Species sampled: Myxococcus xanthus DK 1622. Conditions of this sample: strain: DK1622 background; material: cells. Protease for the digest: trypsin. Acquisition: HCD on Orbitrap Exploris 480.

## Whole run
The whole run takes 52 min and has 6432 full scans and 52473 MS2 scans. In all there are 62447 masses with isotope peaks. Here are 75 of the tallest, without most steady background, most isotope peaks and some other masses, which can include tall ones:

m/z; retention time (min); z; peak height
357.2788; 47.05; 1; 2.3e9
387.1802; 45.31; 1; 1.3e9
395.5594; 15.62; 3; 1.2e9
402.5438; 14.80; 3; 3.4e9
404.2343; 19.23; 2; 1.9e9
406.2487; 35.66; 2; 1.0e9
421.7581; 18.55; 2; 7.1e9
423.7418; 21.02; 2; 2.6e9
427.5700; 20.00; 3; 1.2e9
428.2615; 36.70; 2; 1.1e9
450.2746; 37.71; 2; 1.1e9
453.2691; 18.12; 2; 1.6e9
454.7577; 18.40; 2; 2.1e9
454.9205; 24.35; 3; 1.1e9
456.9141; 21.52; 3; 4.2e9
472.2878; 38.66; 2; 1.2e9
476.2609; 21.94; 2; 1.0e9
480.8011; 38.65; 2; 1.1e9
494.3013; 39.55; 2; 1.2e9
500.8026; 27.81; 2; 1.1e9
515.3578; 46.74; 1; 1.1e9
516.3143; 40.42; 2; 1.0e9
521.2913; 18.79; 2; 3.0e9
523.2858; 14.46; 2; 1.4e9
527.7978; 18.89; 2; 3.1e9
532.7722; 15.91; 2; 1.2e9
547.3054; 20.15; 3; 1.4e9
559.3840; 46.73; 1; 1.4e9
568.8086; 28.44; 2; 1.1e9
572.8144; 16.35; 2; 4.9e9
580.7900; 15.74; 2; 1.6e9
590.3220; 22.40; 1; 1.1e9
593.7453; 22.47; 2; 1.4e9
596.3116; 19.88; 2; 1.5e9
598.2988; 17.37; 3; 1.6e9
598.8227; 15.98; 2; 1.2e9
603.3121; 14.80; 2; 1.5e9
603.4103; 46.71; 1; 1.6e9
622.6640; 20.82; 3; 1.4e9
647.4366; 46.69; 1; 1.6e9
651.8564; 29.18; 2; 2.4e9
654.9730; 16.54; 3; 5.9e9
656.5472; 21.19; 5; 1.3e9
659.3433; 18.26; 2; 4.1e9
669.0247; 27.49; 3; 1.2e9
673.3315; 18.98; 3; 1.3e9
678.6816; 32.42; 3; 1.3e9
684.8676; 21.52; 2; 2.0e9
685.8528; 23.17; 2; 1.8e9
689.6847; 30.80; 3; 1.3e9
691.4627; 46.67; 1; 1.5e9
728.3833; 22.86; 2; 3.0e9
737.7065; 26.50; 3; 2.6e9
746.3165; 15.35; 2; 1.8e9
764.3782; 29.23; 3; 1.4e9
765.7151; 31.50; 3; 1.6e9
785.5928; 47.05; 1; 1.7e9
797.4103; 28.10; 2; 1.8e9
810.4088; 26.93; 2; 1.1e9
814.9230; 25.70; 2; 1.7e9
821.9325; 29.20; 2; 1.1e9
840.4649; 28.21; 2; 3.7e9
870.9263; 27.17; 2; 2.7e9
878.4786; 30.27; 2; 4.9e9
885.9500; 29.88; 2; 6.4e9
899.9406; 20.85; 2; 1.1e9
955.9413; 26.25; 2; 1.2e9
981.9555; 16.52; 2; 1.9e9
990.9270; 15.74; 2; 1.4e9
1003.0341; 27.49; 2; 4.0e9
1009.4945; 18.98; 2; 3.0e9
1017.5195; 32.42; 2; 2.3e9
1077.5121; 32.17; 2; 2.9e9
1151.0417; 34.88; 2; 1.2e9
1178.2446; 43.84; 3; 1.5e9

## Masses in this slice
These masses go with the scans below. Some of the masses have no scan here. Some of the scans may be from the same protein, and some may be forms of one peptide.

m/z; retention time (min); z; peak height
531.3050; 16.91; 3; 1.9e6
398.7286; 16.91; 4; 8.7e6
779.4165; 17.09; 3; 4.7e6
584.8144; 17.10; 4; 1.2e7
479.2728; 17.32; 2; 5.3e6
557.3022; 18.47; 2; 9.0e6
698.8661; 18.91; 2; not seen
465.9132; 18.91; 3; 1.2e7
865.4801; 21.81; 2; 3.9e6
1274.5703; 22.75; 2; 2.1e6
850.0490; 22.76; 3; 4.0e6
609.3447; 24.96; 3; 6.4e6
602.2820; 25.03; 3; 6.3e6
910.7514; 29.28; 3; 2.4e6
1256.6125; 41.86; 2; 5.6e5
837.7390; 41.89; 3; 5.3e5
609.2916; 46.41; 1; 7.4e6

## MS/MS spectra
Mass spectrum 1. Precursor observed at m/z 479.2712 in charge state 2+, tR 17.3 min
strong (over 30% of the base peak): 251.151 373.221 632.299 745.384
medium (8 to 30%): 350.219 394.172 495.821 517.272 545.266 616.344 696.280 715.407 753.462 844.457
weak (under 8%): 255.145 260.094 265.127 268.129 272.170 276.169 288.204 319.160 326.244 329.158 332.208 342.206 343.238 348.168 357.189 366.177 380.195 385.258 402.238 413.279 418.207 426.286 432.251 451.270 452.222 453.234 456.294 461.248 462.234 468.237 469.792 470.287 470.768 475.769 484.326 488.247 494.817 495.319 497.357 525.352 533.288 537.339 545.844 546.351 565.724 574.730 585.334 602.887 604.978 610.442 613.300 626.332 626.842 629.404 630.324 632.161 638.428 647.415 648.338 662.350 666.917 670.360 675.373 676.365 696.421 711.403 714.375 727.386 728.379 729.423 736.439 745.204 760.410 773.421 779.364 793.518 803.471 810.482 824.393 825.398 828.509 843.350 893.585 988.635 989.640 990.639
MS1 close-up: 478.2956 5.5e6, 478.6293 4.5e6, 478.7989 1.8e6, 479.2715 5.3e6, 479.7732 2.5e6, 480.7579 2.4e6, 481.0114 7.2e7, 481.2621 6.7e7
Assigned peaks: {"y2 +RP": 272.170, "y3 +T": 373.221, "y4 +D": 488.247, "y5 +G": 545.266, "y6 +S": 632.299, "y7 +I": 745.384, "y8 +V": 844.457, "b3 +LVI": 326.244, "b4 +S": 413.279, "b6 +GD": 585.334, "y2-17": 255.145, "y7-18": 727.386, "parent-17^2": 470.768}
What it could be: {"LVISGDTRP": "very strong"}
Protein: Ribonuclease Z (rnz, Q1DEJ2)

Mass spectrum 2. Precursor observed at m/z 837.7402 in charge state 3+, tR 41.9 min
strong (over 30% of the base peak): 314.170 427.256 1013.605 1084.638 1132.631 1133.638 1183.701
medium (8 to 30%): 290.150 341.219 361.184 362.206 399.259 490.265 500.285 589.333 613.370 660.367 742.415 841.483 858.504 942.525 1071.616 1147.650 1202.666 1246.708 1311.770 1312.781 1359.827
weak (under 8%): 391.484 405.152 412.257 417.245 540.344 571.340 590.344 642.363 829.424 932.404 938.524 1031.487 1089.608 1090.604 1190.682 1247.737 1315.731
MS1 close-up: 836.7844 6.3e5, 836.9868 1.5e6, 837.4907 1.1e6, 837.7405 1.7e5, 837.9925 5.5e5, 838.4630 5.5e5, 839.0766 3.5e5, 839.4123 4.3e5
Assigned peaks: {"y2 +RD": 290.150, "y4 +PL": 500.285, "y5 +L": 613.370, "y6 +E": 742.415, "y7 +V": 841.483, "y8 +T": 942.525, "y9 +F": 1089.608, "b8": 932.404, "b9 +V": 1031.487, "y9 isotope": 1090.604}
What it could be: {"EEYQGPVEVAFDGFTVELPLRD with an M+1 precursor": "strong"}
Protein: Ribonuclease Z (rnz, Q1DEJ2)

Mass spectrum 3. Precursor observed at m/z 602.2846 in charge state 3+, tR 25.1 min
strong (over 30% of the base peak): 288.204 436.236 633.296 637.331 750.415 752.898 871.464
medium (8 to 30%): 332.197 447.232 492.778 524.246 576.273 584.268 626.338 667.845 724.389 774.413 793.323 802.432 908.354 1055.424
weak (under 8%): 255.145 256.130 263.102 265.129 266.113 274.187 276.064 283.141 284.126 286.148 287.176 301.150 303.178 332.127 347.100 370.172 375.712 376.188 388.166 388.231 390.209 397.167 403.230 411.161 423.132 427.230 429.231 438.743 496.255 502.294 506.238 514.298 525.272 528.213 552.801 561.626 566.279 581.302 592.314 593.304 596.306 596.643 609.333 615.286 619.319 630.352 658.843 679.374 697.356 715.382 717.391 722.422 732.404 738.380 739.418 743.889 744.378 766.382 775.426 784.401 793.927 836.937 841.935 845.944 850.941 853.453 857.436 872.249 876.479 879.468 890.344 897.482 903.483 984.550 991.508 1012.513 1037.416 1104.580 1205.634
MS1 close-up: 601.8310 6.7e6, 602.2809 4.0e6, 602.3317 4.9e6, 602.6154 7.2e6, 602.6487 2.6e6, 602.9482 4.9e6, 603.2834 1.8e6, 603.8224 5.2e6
Assigned peaks: {"y2 +QR": 303.178, "y3 +S": 390.209, "y4 +G": 447.232, "y5 +E": 576.273, "y6 +G": 633.296, "y7 +C(cam)": 793.323, "y7^2": 397.167, "y8 +D": 908.354, "y9 +F": 1055.424, "y9^2": 528.213, "b4": 411.161, "b5 +L": 524.246, "b6 +L": 637.331, "b7 +L": 750.415, "b7^2": 375.712, "b8 +F": 897.482, "b9 +D": 1012.513, "b11^2 +C(cam)G": 615.286, "y2-17": 286.148, "y7-18^2": 388.166, "y8-18": 890.344, "y9-18": 1037.416, "b5-18": 506.238, "b6-18": 619.319, "b7-18": 732.404, "b8-18": 879.468, "a5": 496.255, "a6": 609.333, "a7": 722.422, "int C(cam)GE": 347.100, "int LFD": 376.188, "int FDC(cam)": 423.132}
What it could be: {"AHSDLLLFDC(cam)GEGSQR": "strong"}
Protein: Ribonuclease Z (rnz, Q1DEJ2)
Probably co-isolated: NSVGLETLDHLTHNVR/3 at m/z 602.31, with y2 274.187, b3 301.150, y3 388.231, y5 626.338, y6 739.418, y7 876.479, y8 991.508, y10 1205.634

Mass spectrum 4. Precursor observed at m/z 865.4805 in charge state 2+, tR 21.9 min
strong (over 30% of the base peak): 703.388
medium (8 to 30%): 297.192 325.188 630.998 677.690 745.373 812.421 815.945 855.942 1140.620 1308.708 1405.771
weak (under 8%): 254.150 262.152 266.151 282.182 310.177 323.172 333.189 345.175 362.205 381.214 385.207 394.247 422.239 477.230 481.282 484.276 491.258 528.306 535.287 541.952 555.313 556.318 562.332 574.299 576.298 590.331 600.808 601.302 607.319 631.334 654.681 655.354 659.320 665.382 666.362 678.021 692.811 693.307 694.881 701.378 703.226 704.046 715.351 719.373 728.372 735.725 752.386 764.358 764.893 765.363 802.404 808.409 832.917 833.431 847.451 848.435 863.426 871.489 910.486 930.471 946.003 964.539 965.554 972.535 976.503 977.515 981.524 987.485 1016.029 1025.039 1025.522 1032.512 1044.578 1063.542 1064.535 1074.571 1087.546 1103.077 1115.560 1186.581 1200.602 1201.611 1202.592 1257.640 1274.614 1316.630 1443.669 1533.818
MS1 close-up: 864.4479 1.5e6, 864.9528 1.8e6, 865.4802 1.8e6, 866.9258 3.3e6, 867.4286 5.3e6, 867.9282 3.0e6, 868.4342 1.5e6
Assigned peaks: {"y3 +QSK": 362.205, "y4 +D": 477.230, "y5 +V": 576.298, "y8 +PVV": 871.489, "y9 +T": 972.535, "y11 +PA": 1140.620, "y13 +PA": 1308.708, "y14 +P": 1405.771, "y14^2": 703.388, "y16 +GA": 1533.818, "y17^2 +P": 815.945, "b3 +VPG": 254.150, "b4 +A": 325.188, "b5 +P": 422.239, "b7 +PA": 590.331, "y3-17": 345.175, "y14-17^2": 694.881, "a4": 297.192, "a5": 394.247, "a7": 562.332, "int APP": 266.151, "int PGAP": 323.172, "int PGAPPA": 491.258, "int PPAPAT": 535.287}
What it could be: {"VPGAPPAPATPVVVDQSK": "very strong"}
Protein: Lipoprotein (MXAN_5315, Q1D1K7)

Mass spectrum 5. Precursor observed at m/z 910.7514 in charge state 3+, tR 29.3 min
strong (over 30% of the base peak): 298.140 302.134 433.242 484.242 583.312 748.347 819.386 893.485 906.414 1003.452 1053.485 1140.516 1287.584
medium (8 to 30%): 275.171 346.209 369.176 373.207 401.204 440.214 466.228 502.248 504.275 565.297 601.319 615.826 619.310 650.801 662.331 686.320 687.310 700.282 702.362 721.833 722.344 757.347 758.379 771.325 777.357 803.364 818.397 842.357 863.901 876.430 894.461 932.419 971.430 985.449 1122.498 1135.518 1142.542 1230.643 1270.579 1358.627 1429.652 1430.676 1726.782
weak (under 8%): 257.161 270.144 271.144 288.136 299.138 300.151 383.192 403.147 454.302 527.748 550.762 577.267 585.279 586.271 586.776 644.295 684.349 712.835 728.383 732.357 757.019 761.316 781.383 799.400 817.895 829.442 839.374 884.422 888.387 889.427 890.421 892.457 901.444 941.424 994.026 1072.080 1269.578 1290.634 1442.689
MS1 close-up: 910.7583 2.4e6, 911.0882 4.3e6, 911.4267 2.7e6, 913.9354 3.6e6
Assigned peaks: {"y2 +QK": 275.171, "y3 +A": 346.209, "y4 +S": 433.242, "y5 +A": 504.275, "y6 +D": 619.310, "y7 +E": 748.347, "y8 +A": 819.386, "y9 +S": 906.414, "y10 +F": 1053.485, "y11 +S": 1140.516, "y12 +F": 1287.584, "y12^2": 644.295, "y13 +A": 1358.627, "y14 +A": 1429.652, "y17 +PAE": 1726.782, "y17^2": 863.901, "b3 +TAE": 302.134, "b4 +V": 401.204, "b5 +T": 502.248, "b6 +V": 601.319, "b7 +T": 702.362, "b9 +DD": 932.419, "b10 +A": 1003.452, "y2-18": 257.161, "y11-18": 1122.498, "y12-18": 1269.578, "y18-18^2": 890.421, "b4-18": 383.192, "b5-18": 484.242, "b6-18": 583.312, "b7-18": 684.349, "b10-18": 985.449, "a4": 373.207, "int PAE": 298.140, "int APAE": 369.176, "int TDDA": 403.147, "int PAEAA": 440.214, "y12-18 isotope": 1270.579}
What it could be: {"TAEVTVTDDAPAEAAFSFSAEDASAQK with an M+1 precursor": "very strong"}
Protein: Lipoprotein (MXAN_5315, Q1D1K7)

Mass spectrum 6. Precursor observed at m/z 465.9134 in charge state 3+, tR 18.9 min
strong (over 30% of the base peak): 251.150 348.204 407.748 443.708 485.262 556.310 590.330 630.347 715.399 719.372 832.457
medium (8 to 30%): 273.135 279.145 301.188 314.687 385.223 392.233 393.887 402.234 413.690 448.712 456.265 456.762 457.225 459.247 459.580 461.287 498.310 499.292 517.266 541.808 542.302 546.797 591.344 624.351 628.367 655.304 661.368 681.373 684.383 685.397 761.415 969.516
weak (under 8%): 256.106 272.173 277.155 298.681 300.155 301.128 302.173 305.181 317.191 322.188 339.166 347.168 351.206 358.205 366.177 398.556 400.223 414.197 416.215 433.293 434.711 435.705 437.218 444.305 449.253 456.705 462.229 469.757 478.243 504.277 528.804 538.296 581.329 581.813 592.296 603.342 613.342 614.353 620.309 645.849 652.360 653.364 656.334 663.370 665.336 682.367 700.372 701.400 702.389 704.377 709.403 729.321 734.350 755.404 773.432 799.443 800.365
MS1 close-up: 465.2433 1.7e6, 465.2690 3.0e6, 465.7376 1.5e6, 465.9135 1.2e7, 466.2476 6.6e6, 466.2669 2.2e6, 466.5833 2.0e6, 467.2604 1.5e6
Assigned peaks: {"y3 +SAK": 305.181, "y4 +P": 402.234, "y5 +P": 499.292, "y6 +G": 556.310, "y7 +Y": 719.372, "y8 +L": 832.457, "y9 +H": 969.516, "y9^2": 485.262, "y10^2 +I": 541.808, "y11^2 +P": 590.330, "y11^3": 393.887, "y6-18": 538.296, "y11-18^2": 581.329, "y11-17^2": 581.813, "y12-18^2": 645.849, "int GPPS": 339.166, "int PIH": 348.204, "int PIHL": 461.287, "int PIHLY": 624.351, "int PIHLYG": 681.373}
What it could be: {"SEPIHLYGPPSAK": "very strong"}
Protein: Ribonuclease Z (rnz, Q1DEJ2)

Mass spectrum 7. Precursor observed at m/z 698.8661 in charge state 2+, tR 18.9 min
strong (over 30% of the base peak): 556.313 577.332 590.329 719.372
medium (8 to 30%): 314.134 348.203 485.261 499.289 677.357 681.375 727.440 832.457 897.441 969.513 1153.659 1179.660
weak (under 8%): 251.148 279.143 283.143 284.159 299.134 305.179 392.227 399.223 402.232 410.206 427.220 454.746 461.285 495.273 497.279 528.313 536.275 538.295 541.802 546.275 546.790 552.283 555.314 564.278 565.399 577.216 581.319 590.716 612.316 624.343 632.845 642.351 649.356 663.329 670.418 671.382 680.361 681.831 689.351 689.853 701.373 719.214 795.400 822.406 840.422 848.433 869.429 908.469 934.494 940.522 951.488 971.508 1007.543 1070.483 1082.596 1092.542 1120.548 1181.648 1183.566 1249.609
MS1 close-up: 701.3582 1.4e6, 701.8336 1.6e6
Assigned peaks: {"y3 +SAK": 305.179, "y4 +P": 402.232, "y5 +P": 499.289, "y6 +G": 556.313, "y7 +Y": 719.372, "y8 +L": 832.457, "y9 +H": 969.513, "y9^2": 485.261, "y10 +I": 1082.596, "y10^2": 541.802, "y11 +P": 1179.660, "y11^2": 590.329, "b3 +SEP": 314.134, "b4 +I": 427.220, "b5 +H": 564.278, "b6 +L": 677.357, "b7 +Y": 840.422, "b8 +G": 897.441, "b10^2 +PP": 546.275, "b12 +SA": 1249.609, "y6-18": 538.295, "y7-18": 701.373, "y9-18": 951.488, "y11-18^2": 581.319, "b7-18": 822.406, "a4": 399.223, "parent-18^2": 689.351, "parent-17^2": 689.853, "int IH": 251.148, "int PIH": 348.203, "int PIHL": 461.285, "int PIHLYG": 681.375}
What it could be: {"SEPIHLYGPPSAK with an M+1 precursor": "very strong"}
Protein: Ribonuclease Z (rnz, Q1DEJ2)

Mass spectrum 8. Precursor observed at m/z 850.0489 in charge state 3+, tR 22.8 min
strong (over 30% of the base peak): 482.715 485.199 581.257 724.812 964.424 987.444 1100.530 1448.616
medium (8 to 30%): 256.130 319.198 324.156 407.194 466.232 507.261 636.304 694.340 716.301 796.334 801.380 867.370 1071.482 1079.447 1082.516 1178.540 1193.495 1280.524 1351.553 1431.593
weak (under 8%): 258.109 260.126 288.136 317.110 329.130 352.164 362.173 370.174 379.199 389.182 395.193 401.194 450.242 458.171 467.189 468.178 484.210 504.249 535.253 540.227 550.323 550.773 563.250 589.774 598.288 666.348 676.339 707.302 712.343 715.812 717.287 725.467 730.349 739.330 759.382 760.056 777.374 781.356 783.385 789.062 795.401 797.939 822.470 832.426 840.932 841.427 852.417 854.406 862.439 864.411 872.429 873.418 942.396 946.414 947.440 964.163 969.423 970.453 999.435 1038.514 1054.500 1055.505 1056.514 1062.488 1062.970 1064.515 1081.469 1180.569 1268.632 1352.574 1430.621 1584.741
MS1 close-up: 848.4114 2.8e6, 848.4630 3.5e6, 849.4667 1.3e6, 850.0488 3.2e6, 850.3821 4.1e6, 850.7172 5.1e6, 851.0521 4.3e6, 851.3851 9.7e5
Assigned peaks: {"y3 +ATK": 319.198, "y4 +M": 450.242, "y5 +G": 507.261, "y6 +E": 636.304, "y7 +C(cam)": 796.334, "y8 +A": 867.370, "y9 +P": 964.424, "y9^2": 482.715, "y10 +D": 1079.447, "y10^2": 540.227, "y11 +N": 1193.495, "y12 +S": 1280.524, "y13 +A": 1351.553, "y14 +P": 1448.616, "y14^2": 724.812, "y15^2 +I": 781.356, "y21^2": 1071.482, "b4": 407.194, "b5 +P": 504.249, "b7 +PE": 730.349, "b8 +A": 801.380, "b10 +AD": 987.444, "b11 +I": 1100.530, "b13 +PA": 1268.632, "y9-18": 946.414, "y14-18": 1430.621, "y14-17": 1431.593, "y14-18^2": 715.812, "y14-17^2": 716.301, "y21-17^2": 1062.970, "b3-18": 288.136, "b4-18": 389.182, "b9-18": 854.406, "b10-18": 969.423, "b11-18": 1082.516, "a4": 379.199, "int GTP": 256.130, "int AAD": 258.109, "int TGT": 260.126, "int SND": 317.110, "int PPE": 324.156, "int PAC(cam)": 329.130, "int PASN": 370.174, "int PPEA": 395.193, "int PAC(cam)E": 458.171, "int PPEAA": 466.232, "int PASND": 485.199, "int PPEAAD": 581.257}
What it could be: {"FTGTPPEAADIPASNDPAC(cam)EGMATK": "very strong"}
Protein: Lipoprotein (MXAN_5315, Q1D1K7)

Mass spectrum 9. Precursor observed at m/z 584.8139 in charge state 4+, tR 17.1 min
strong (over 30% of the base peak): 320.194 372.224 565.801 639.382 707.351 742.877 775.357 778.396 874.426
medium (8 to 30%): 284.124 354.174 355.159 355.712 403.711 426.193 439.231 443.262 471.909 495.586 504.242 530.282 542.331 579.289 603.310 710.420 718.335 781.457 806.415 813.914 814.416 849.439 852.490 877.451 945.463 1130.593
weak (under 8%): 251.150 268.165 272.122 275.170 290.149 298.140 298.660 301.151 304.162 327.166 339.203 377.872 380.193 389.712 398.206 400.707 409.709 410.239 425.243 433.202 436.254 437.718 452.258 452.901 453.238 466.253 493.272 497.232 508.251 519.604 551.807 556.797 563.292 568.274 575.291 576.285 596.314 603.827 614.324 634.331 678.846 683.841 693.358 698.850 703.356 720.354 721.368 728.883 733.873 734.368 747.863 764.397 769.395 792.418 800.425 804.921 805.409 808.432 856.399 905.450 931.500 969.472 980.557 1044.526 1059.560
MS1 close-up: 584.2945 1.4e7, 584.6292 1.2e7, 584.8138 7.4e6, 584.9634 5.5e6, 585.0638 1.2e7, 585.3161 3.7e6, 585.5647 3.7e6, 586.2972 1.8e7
Assigned peaks: {"y3 +AGK": 275.170, "y4 +P": 372.224, "y5 +A": 443.262, "y6 +V": 542.331, "y7 +P": 639.382, "y7^2": 320.194, "y8 +A": 710.420, "y8^2": 355.712, "y9 +A": 781.457, "y10 +A": 852.490, "y12 +GA": 980.557, "y14^2 +PE": 603.827, "y18^2": 808.432, "b5": 563.292, "b6 +A": 634.331, "b7 +S": 721.368, "b8^2 +P": 409.709, "b9 +I": 931.500, "b9^2": 466.253, "b10 +Q": 1059.560, "b10^2": 530.282, "b11 +A": 1130.593, "b11^2": 565.801, "b12^2 +P": 614.324, "b13^2 +E": 678.846, "b13^3": 452.901, "b14^2 +G": 707.351, "b14^3": 471.909, "b15^2 +A": 742.877, "b15^3": 495.586, "b16^2 +A": 778.396, "b17^2 +A": 813.914, "b18^2 +A": 849.439, "b7-18": 703.356, "b8-18^2": 400.707, "b11-18^2": 556.797, "b14-17^2": 698.850, "b15-18^2": 733.873, "b15-17^2": 734.368, "b16-18^2": 769.395, "b17-17^2": 805.409, "int APV": 268.165, "int PEG": 284.124, "int APE": 298.140, "int AASP": 327.166, "int PIQ": 339.203, "int APEG": 355.159, "int PIQA": 410.239, "int PVAPA": 436.254, "int PEGAAA": 497.232, "b13^3 isotope": 453.238, "b17^2 isotope": 814.416}
What it could be: {"KEPHAASPIQAPEGAAAAPVAPAGK": "very strong"}
Protein: Lipoprotein (MXAN_5315, Q1D1K7)
Probably co-isolated: LHEAGAQVAVGDVAEER/3 at m/z 584.29, with b2 251.150, y2 304.162, b3 380.193, y3 433.202, y4 504.242, b5 508.251, b6 579.289, y5 603.310, y6 718.335, y7 775.357, b8 806.415, y8 874.426, b9 877.451, y9 945.463, y10 1044.526

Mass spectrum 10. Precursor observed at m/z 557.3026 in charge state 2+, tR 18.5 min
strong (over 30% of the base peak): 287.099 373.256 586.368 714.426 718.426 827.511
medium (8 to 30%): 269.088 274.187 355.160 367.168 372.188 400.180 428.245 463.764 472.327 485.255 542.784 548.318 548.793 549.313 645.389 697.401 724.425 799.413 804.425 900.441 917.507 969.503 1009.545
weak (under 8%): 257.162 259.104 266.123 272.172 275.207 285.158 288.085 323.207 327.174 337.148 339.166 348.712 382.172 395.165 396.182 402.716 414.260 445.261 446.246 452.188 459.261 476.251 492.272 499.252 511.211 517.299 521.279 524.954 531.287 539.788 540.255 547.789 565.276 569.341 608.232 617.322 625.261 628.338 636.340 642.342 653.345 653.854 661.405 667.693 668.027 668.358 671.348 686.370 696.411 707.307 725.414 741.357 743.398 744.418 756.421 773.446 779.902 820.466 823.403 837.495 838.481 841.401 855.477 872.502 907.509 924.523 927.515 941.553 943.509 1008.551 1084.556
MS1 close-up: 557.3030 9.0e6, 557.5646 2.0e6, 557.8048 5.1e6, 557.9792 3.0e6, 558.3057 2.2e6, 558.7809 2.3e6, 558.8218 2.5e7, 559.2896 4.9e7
Assigned peaks: {"y2 +VR": 274.187, "y3 +V": 373.256, "y4 +V": 472.327, "y5 +N": 586.368, "y6 +Q": 714.426, "y7 +L": 827.511, "y7^2": 414.260, "y8 +N": 941.553, "b3 +DGN": 287.099, "b4 +L": 400.180, "b7 +QNV": 741.357, "y2-17": 257.162, "y5-17": 569.341, "y6-17": 697.401, "y8-17": 924.523, "b3-18": 269.088, "b4-18": 382.172, "b5-17": 511.211, "b6-17": 625.261, "b8-17": 823.403, "a3": 259.104, "a4": 372.188, "parent-17^2": 548.793, "int GNL": 285.158}
What it could be: {"DGNLQNVVVR": "very strong"}
Protein: Lipoprotein (MXAN_5315, Q1D1K7)

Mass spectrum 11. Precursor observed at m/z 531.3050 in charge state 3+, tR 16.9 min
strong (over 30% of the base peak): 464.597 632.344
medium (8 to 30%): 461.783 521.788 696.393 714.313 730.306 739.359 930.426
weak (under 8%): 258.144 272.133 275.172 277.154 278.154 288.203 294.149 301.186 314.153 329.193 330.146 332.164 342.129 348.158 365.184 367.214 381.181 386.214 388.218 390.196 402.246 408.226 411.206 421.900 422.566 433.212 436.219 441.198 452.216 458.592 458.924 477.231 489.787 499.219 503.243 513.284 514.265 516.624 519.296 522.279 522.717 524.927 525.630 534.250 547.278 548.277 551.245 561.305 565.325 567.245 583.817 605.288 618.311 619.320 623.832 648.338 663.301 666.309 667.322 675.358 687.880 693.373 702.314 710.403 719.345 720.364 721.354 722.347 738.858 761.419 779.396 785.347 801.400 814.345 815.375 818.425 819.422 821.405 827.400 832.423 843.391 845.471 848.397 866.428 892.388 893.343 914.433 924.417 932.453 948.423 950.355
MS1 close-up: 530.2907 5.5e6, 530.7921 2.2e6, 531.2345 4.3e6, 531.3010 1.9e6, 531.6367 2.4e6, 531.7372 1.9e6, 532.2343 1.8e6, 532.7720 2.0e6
Assigned peaks: {"y3 +PGR": 329.193, "y7": 710.403, "y9^2 +VL": 461.783, "y10^2 +D": 519.296, "y11^2 +E": 583.817, "y12^3 +P": 421.900, "y13^2 +K": 696.393, "y13^3": 464.597, "y5-17": 565.325, "y7-17": 693.373, "y13-17^2": 687.880, "parent-17^3": 525.630, "int PED": 342.129, "int PEDV": 441.198}
What it could be: {"TVKPEDVLGAPRPGR": "strong"}
Protein: Ribonuclease Z (rnz, Q1DEJ2)
Probably co-isolated: MSIYDASM(ox)K/2 at m/z 531.23, with y2 294.149, b3 332.164, y3 381.181, y4 452.216, y5 567.245, y6 730.306, y7 843.391, y8 930.426

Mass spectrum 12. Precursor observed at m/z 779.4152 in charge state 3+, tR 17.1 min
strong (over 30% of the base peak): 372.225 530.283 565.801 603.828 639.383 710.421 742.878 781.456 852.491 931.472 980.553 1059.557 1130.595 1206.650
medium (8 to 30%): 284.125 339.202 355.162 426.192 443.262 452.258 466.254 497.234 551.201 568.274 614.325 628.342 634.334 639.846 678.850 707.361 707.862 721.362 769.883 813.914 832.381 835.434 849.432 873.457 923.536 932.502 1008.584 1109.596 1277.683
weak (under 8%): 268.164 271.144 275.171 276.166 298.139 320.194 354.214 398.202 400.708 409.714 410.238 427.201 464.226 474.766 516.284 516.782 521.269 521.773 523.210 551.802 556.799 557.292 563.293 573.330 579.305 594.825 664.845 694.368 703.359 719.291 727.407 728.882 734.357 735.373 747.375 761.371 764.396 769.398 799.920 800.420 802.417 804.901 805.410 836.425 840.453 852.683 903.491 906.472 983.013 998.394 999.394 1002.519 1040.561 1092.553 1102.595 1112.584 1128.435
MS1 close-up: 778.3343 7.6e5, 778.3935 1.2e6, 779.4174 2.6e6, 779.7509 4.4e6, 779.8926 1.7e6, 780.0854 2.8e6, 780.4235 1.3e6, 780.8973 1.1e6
The same neutral mass as scan 9, at another charge and at about the same time. Recurring here: scan 9's y5, y7, y7^2, y8, y9, y10, y12 and y14^2.
Assigned peaks: {"y3 +AGK": 275.171, "y4 +P": 372.225, "y5 +A": 443.262, "y7 +PV": 639.383, "y7^2": 320.194, "y8 +A": 710.421, "y9 +A": 781.456, "y10 +A": 852.491, "y11 +A": 923.536, "y12 +G": 980.553, "y13 +E": 1109.596, "y14 +P": 1206.650, "y14^2": 603.828, "y15 +A": 1277.683, "b5": 563.293, "b6 +A": 634.334, "b7 +S": 721.362, "b8^2 +P": 409.714, "b9^2 +I": 466.254, "b10 +Q": 1059.557, "b10^2": 530.283, "b11 +A": 1130.595, "b11^2": 565.801, "b12^2 +P": 614.325, "b13^2 +E": 678.850, "b14^2 +G": 707.361, "b15^2 +A": 742.878, "b17^2 +AA": 813.914, "b18^2 +A": 849.432, "b21^2 +PVA": 983.013, "y4-18": 354.214, "y14-18^2": 594.825, "y16-18^2": 694.368, "b7-18": 703.359, "b8-18^2": 400.708, "b10-17^2": 521.773, "b11-18": 1112.584, "b11-18^2": 556.799, "b11-17^2": 557.292, "b16-18^2": 769.398, "b16-17^2": 769.883, "a11": 1102.595, "int APV": 268.164, "int PEG": 284.125, "int APE": 298.139, "int PIQ": 339.202, "int APEG": 355.162, "int PIQA": 410.238, "int PHAAS": 464.226, "int PEGAAA": 497.234, "b14^2 isotope": 707.862}
What it could be: {"KEPHAASPIQAPEGAAAAPVAPAGK": "very strong"}
Protein: Lipoprotein (MXAN_5315, Q1D1K7)

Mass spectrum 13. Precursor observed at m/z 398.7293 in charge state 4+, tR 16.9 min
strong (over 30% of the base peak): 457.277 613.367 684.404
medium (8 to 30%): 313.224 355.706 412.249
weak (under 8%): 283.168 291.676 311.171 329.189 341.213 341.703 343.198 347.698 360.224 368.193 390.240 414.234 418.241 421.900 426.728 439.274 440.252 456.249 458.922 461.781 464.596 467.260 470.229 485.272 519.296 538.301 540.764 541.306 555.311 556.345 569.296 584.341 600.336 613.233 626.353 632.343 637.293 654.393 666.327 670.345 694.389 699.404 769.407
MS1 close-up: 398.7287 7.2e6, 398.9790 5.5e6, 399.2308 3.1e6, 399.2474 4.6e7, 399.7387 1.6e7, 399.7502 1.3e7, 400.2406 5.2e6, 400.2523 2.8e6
The same neutral mass as scan 11, in a different charge state and at about the same time. Recurring here: scan 11's y3, y9^2, y10^2 and y13^3.
Assigned peaks: {"y3 +PGR": 329.189, "y5^2 +PR": 291.676, "y7^2 +GA": 355.706, "y8^2 +L": 412.249, "y9^2 +V": 461.781, "y10^2 +D": 519.296, "y12^2 +PE": 632.343, "y13^3 +K": 464.596, "b5": 555.311, "b6 +D": 670.345, "b7 +V": 769.407}
What it could be: {"TVKPEDVLGAPRPGR": "very strong"}
Protein: Ribonuclease Z (rnz, Q1DEJ2)

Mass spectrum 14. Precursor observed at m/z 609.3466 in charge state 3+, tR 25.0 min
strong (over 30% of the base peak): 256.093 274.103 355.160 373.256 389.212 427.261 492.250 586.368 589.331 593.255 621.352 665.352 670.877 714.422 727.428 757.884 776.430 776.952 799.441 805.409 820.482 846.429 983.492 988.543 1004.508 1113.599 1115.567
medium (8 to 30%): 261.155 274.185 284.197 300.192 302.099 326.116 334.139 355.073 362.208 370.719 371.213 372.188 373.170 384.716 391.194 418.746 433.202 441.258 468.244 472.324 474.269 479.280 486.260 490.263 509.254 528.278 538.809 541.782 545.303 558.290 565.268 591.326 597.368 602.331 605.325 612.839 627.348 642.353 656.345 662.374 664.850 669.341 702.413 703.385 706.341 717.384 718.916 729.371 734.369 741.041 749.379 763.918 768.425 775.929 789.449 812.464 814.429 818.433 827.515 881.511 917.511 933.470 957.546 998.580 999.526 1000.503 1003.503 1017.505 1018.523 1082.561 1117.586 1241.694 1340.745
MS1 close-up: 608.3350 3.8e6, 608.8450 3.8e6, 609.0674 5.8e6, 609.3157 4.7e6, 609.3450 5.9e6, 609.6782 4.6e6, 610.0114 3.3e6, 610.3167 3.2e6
Compared with scan 10, this peptide measures about 712.43 Da heavier. Recurring here: scan 10's y2, y3, y4, y5, y6 and y7. Shifted by that mass: that scan's b3 to 999.526 (b10 here).
Assigned peaks: {"y2 +VR": 274.185, "y3 +V": 373.256, "y4 +V": 472.324, "y5 +N": 586.368, "y6 +Q": 714.422, "y7 +L": 827.515, "y9 +GN": 998.580, "y10 +D": 1113.599, "y11 +K": 1241.694, "y11^2": 621.352, "y12 +V": 1340.745, "y12^2": 670.877, "y13^2 +L": 727.428, "y14^2 +V": 776.952, "y15^2 +S": 820.482, "b3 +DAS": 274.103, "b4 +V": 373.170, "b5 +L": 486.260, "b10": 999.526, "y11-17^2": 612.839, "y12-17^2": 662.374, "y13-17^2": 718.916, "b3-18": 256.093, "b4-18": 355.160, "b5-18": 468.244, "b13-17^2": 669.341, "int SVL": 300.192}
What it could be: {"DASVLVKDGNLQNVVVR": "strong"}
Protein: Lipoprotein (MXAN_5315, Q1D1K7)
Probably co-isolated: VLKDEGYIGEFVVHEQTVQNK/4 at m/z 608.82, with y2 261.155, y3 389.212, y5 589.331, y6 717.384, b7 805.409, y7 846.429, y8 983.492, y9 1082.561

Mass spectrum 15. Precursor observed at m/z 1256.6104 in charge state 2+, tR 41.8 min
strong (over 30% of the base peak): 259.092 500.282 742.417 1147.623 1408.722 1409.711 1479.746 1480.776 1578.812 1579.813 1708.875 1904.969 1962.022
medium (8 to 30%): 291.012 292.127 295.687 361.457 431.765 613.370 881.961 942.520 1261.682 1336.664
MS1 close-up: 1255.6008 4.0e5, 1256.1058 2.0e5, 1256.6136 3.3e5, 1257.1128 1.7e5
Assigned peaks: {"y4": 500.282, "y5 +L": 613.370, "y6 +E": 742.417, "y8 +TV": 942.520, "y12": 1408.722, "y13 +A": 1479.746, "y14 +V": 1578.812, "b2 +EE": 259.092, "y14 isotope": 1579.813}
What it could be: {"EEYQGPVEVAFDGFTVELPLRD with an M+2 precursor": "strong"}
Protein: Ribonuclease Z (rnz, Q1DEJ2)

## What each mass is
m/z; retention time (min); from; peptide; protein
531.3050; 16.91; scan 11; TVKPEDVLGAPRPGR; rnz
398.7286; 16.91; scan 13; TVKPEDVLGAPRPGR; rnz
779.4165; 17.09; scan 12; KEPHAASPIQAPEGAAAAPVAPAGK; Lipoprotein (Q1D1K7)
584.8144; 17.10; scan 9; KEPHAASPIQAPEGAAAAPVAPAGK; Lipoprotein (Q1D1K7)
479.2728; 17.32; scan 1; LVISGDTRP; rnz
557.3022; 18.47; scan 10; DGNLQNVVVR; Lipoprotein (Q1D1K7)
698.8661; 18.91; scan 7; SEPIHLYGPPSAK with an M+1 precursor; rnz
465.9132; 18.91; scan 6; SEPIHLYGPPSAK; rnz
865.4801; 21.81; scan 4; VPGAPPAPATPVVVDQSK; Lipoprotein (Q1D1K7)
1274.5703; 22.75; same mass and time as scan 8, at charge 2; FTGTPPEAADIPASNDPAC(cam)EGMATK; Lipoprotein (Q1D1K7)
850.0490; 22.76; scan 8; FTGTPPEAADIPASNDPAC(cam)EGMATK; Lipoprotein (Q1D1K7)
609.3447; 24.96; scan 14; DASVLVKDGNLQNVVVR; Lipoprotein (Q1D1K7)
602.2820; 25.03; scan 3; AHSDLLLFDC(cam)GEGSQR; rnz
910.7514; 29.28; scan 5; TAEVTVTDDAPAEAAFSFSAEDASAQK with an M+1 precursor; Lipoprotein (Q1D1K7)
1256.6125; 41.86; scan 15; EEYQGPVEVAFDGFTVELPLRD with an M+2 precursor; rnz
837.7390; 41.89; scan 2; EEYQGPVEVAFDGFTVELPLRD with an M+1 precursor; rnz
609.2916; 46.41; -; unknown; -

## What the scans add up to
- Scans 1, 2, 3, 6, 7, 11, 13 and 15: 5 peptides of Ribonuclease Z (rnz, Q1DEJ2). These scans cover residues 29-44, 84-96, 189-203, 205-213 and 286-307 of its 307 residues.
- Scans 4, 5, 8, 9, 10, 12 and 14: 6 peptides of Lipoprotein (MXAN_5315, Q1D1K7). These scans cover residues 68-92, 101-142, 147-164 and 278-304 of its 304 residues.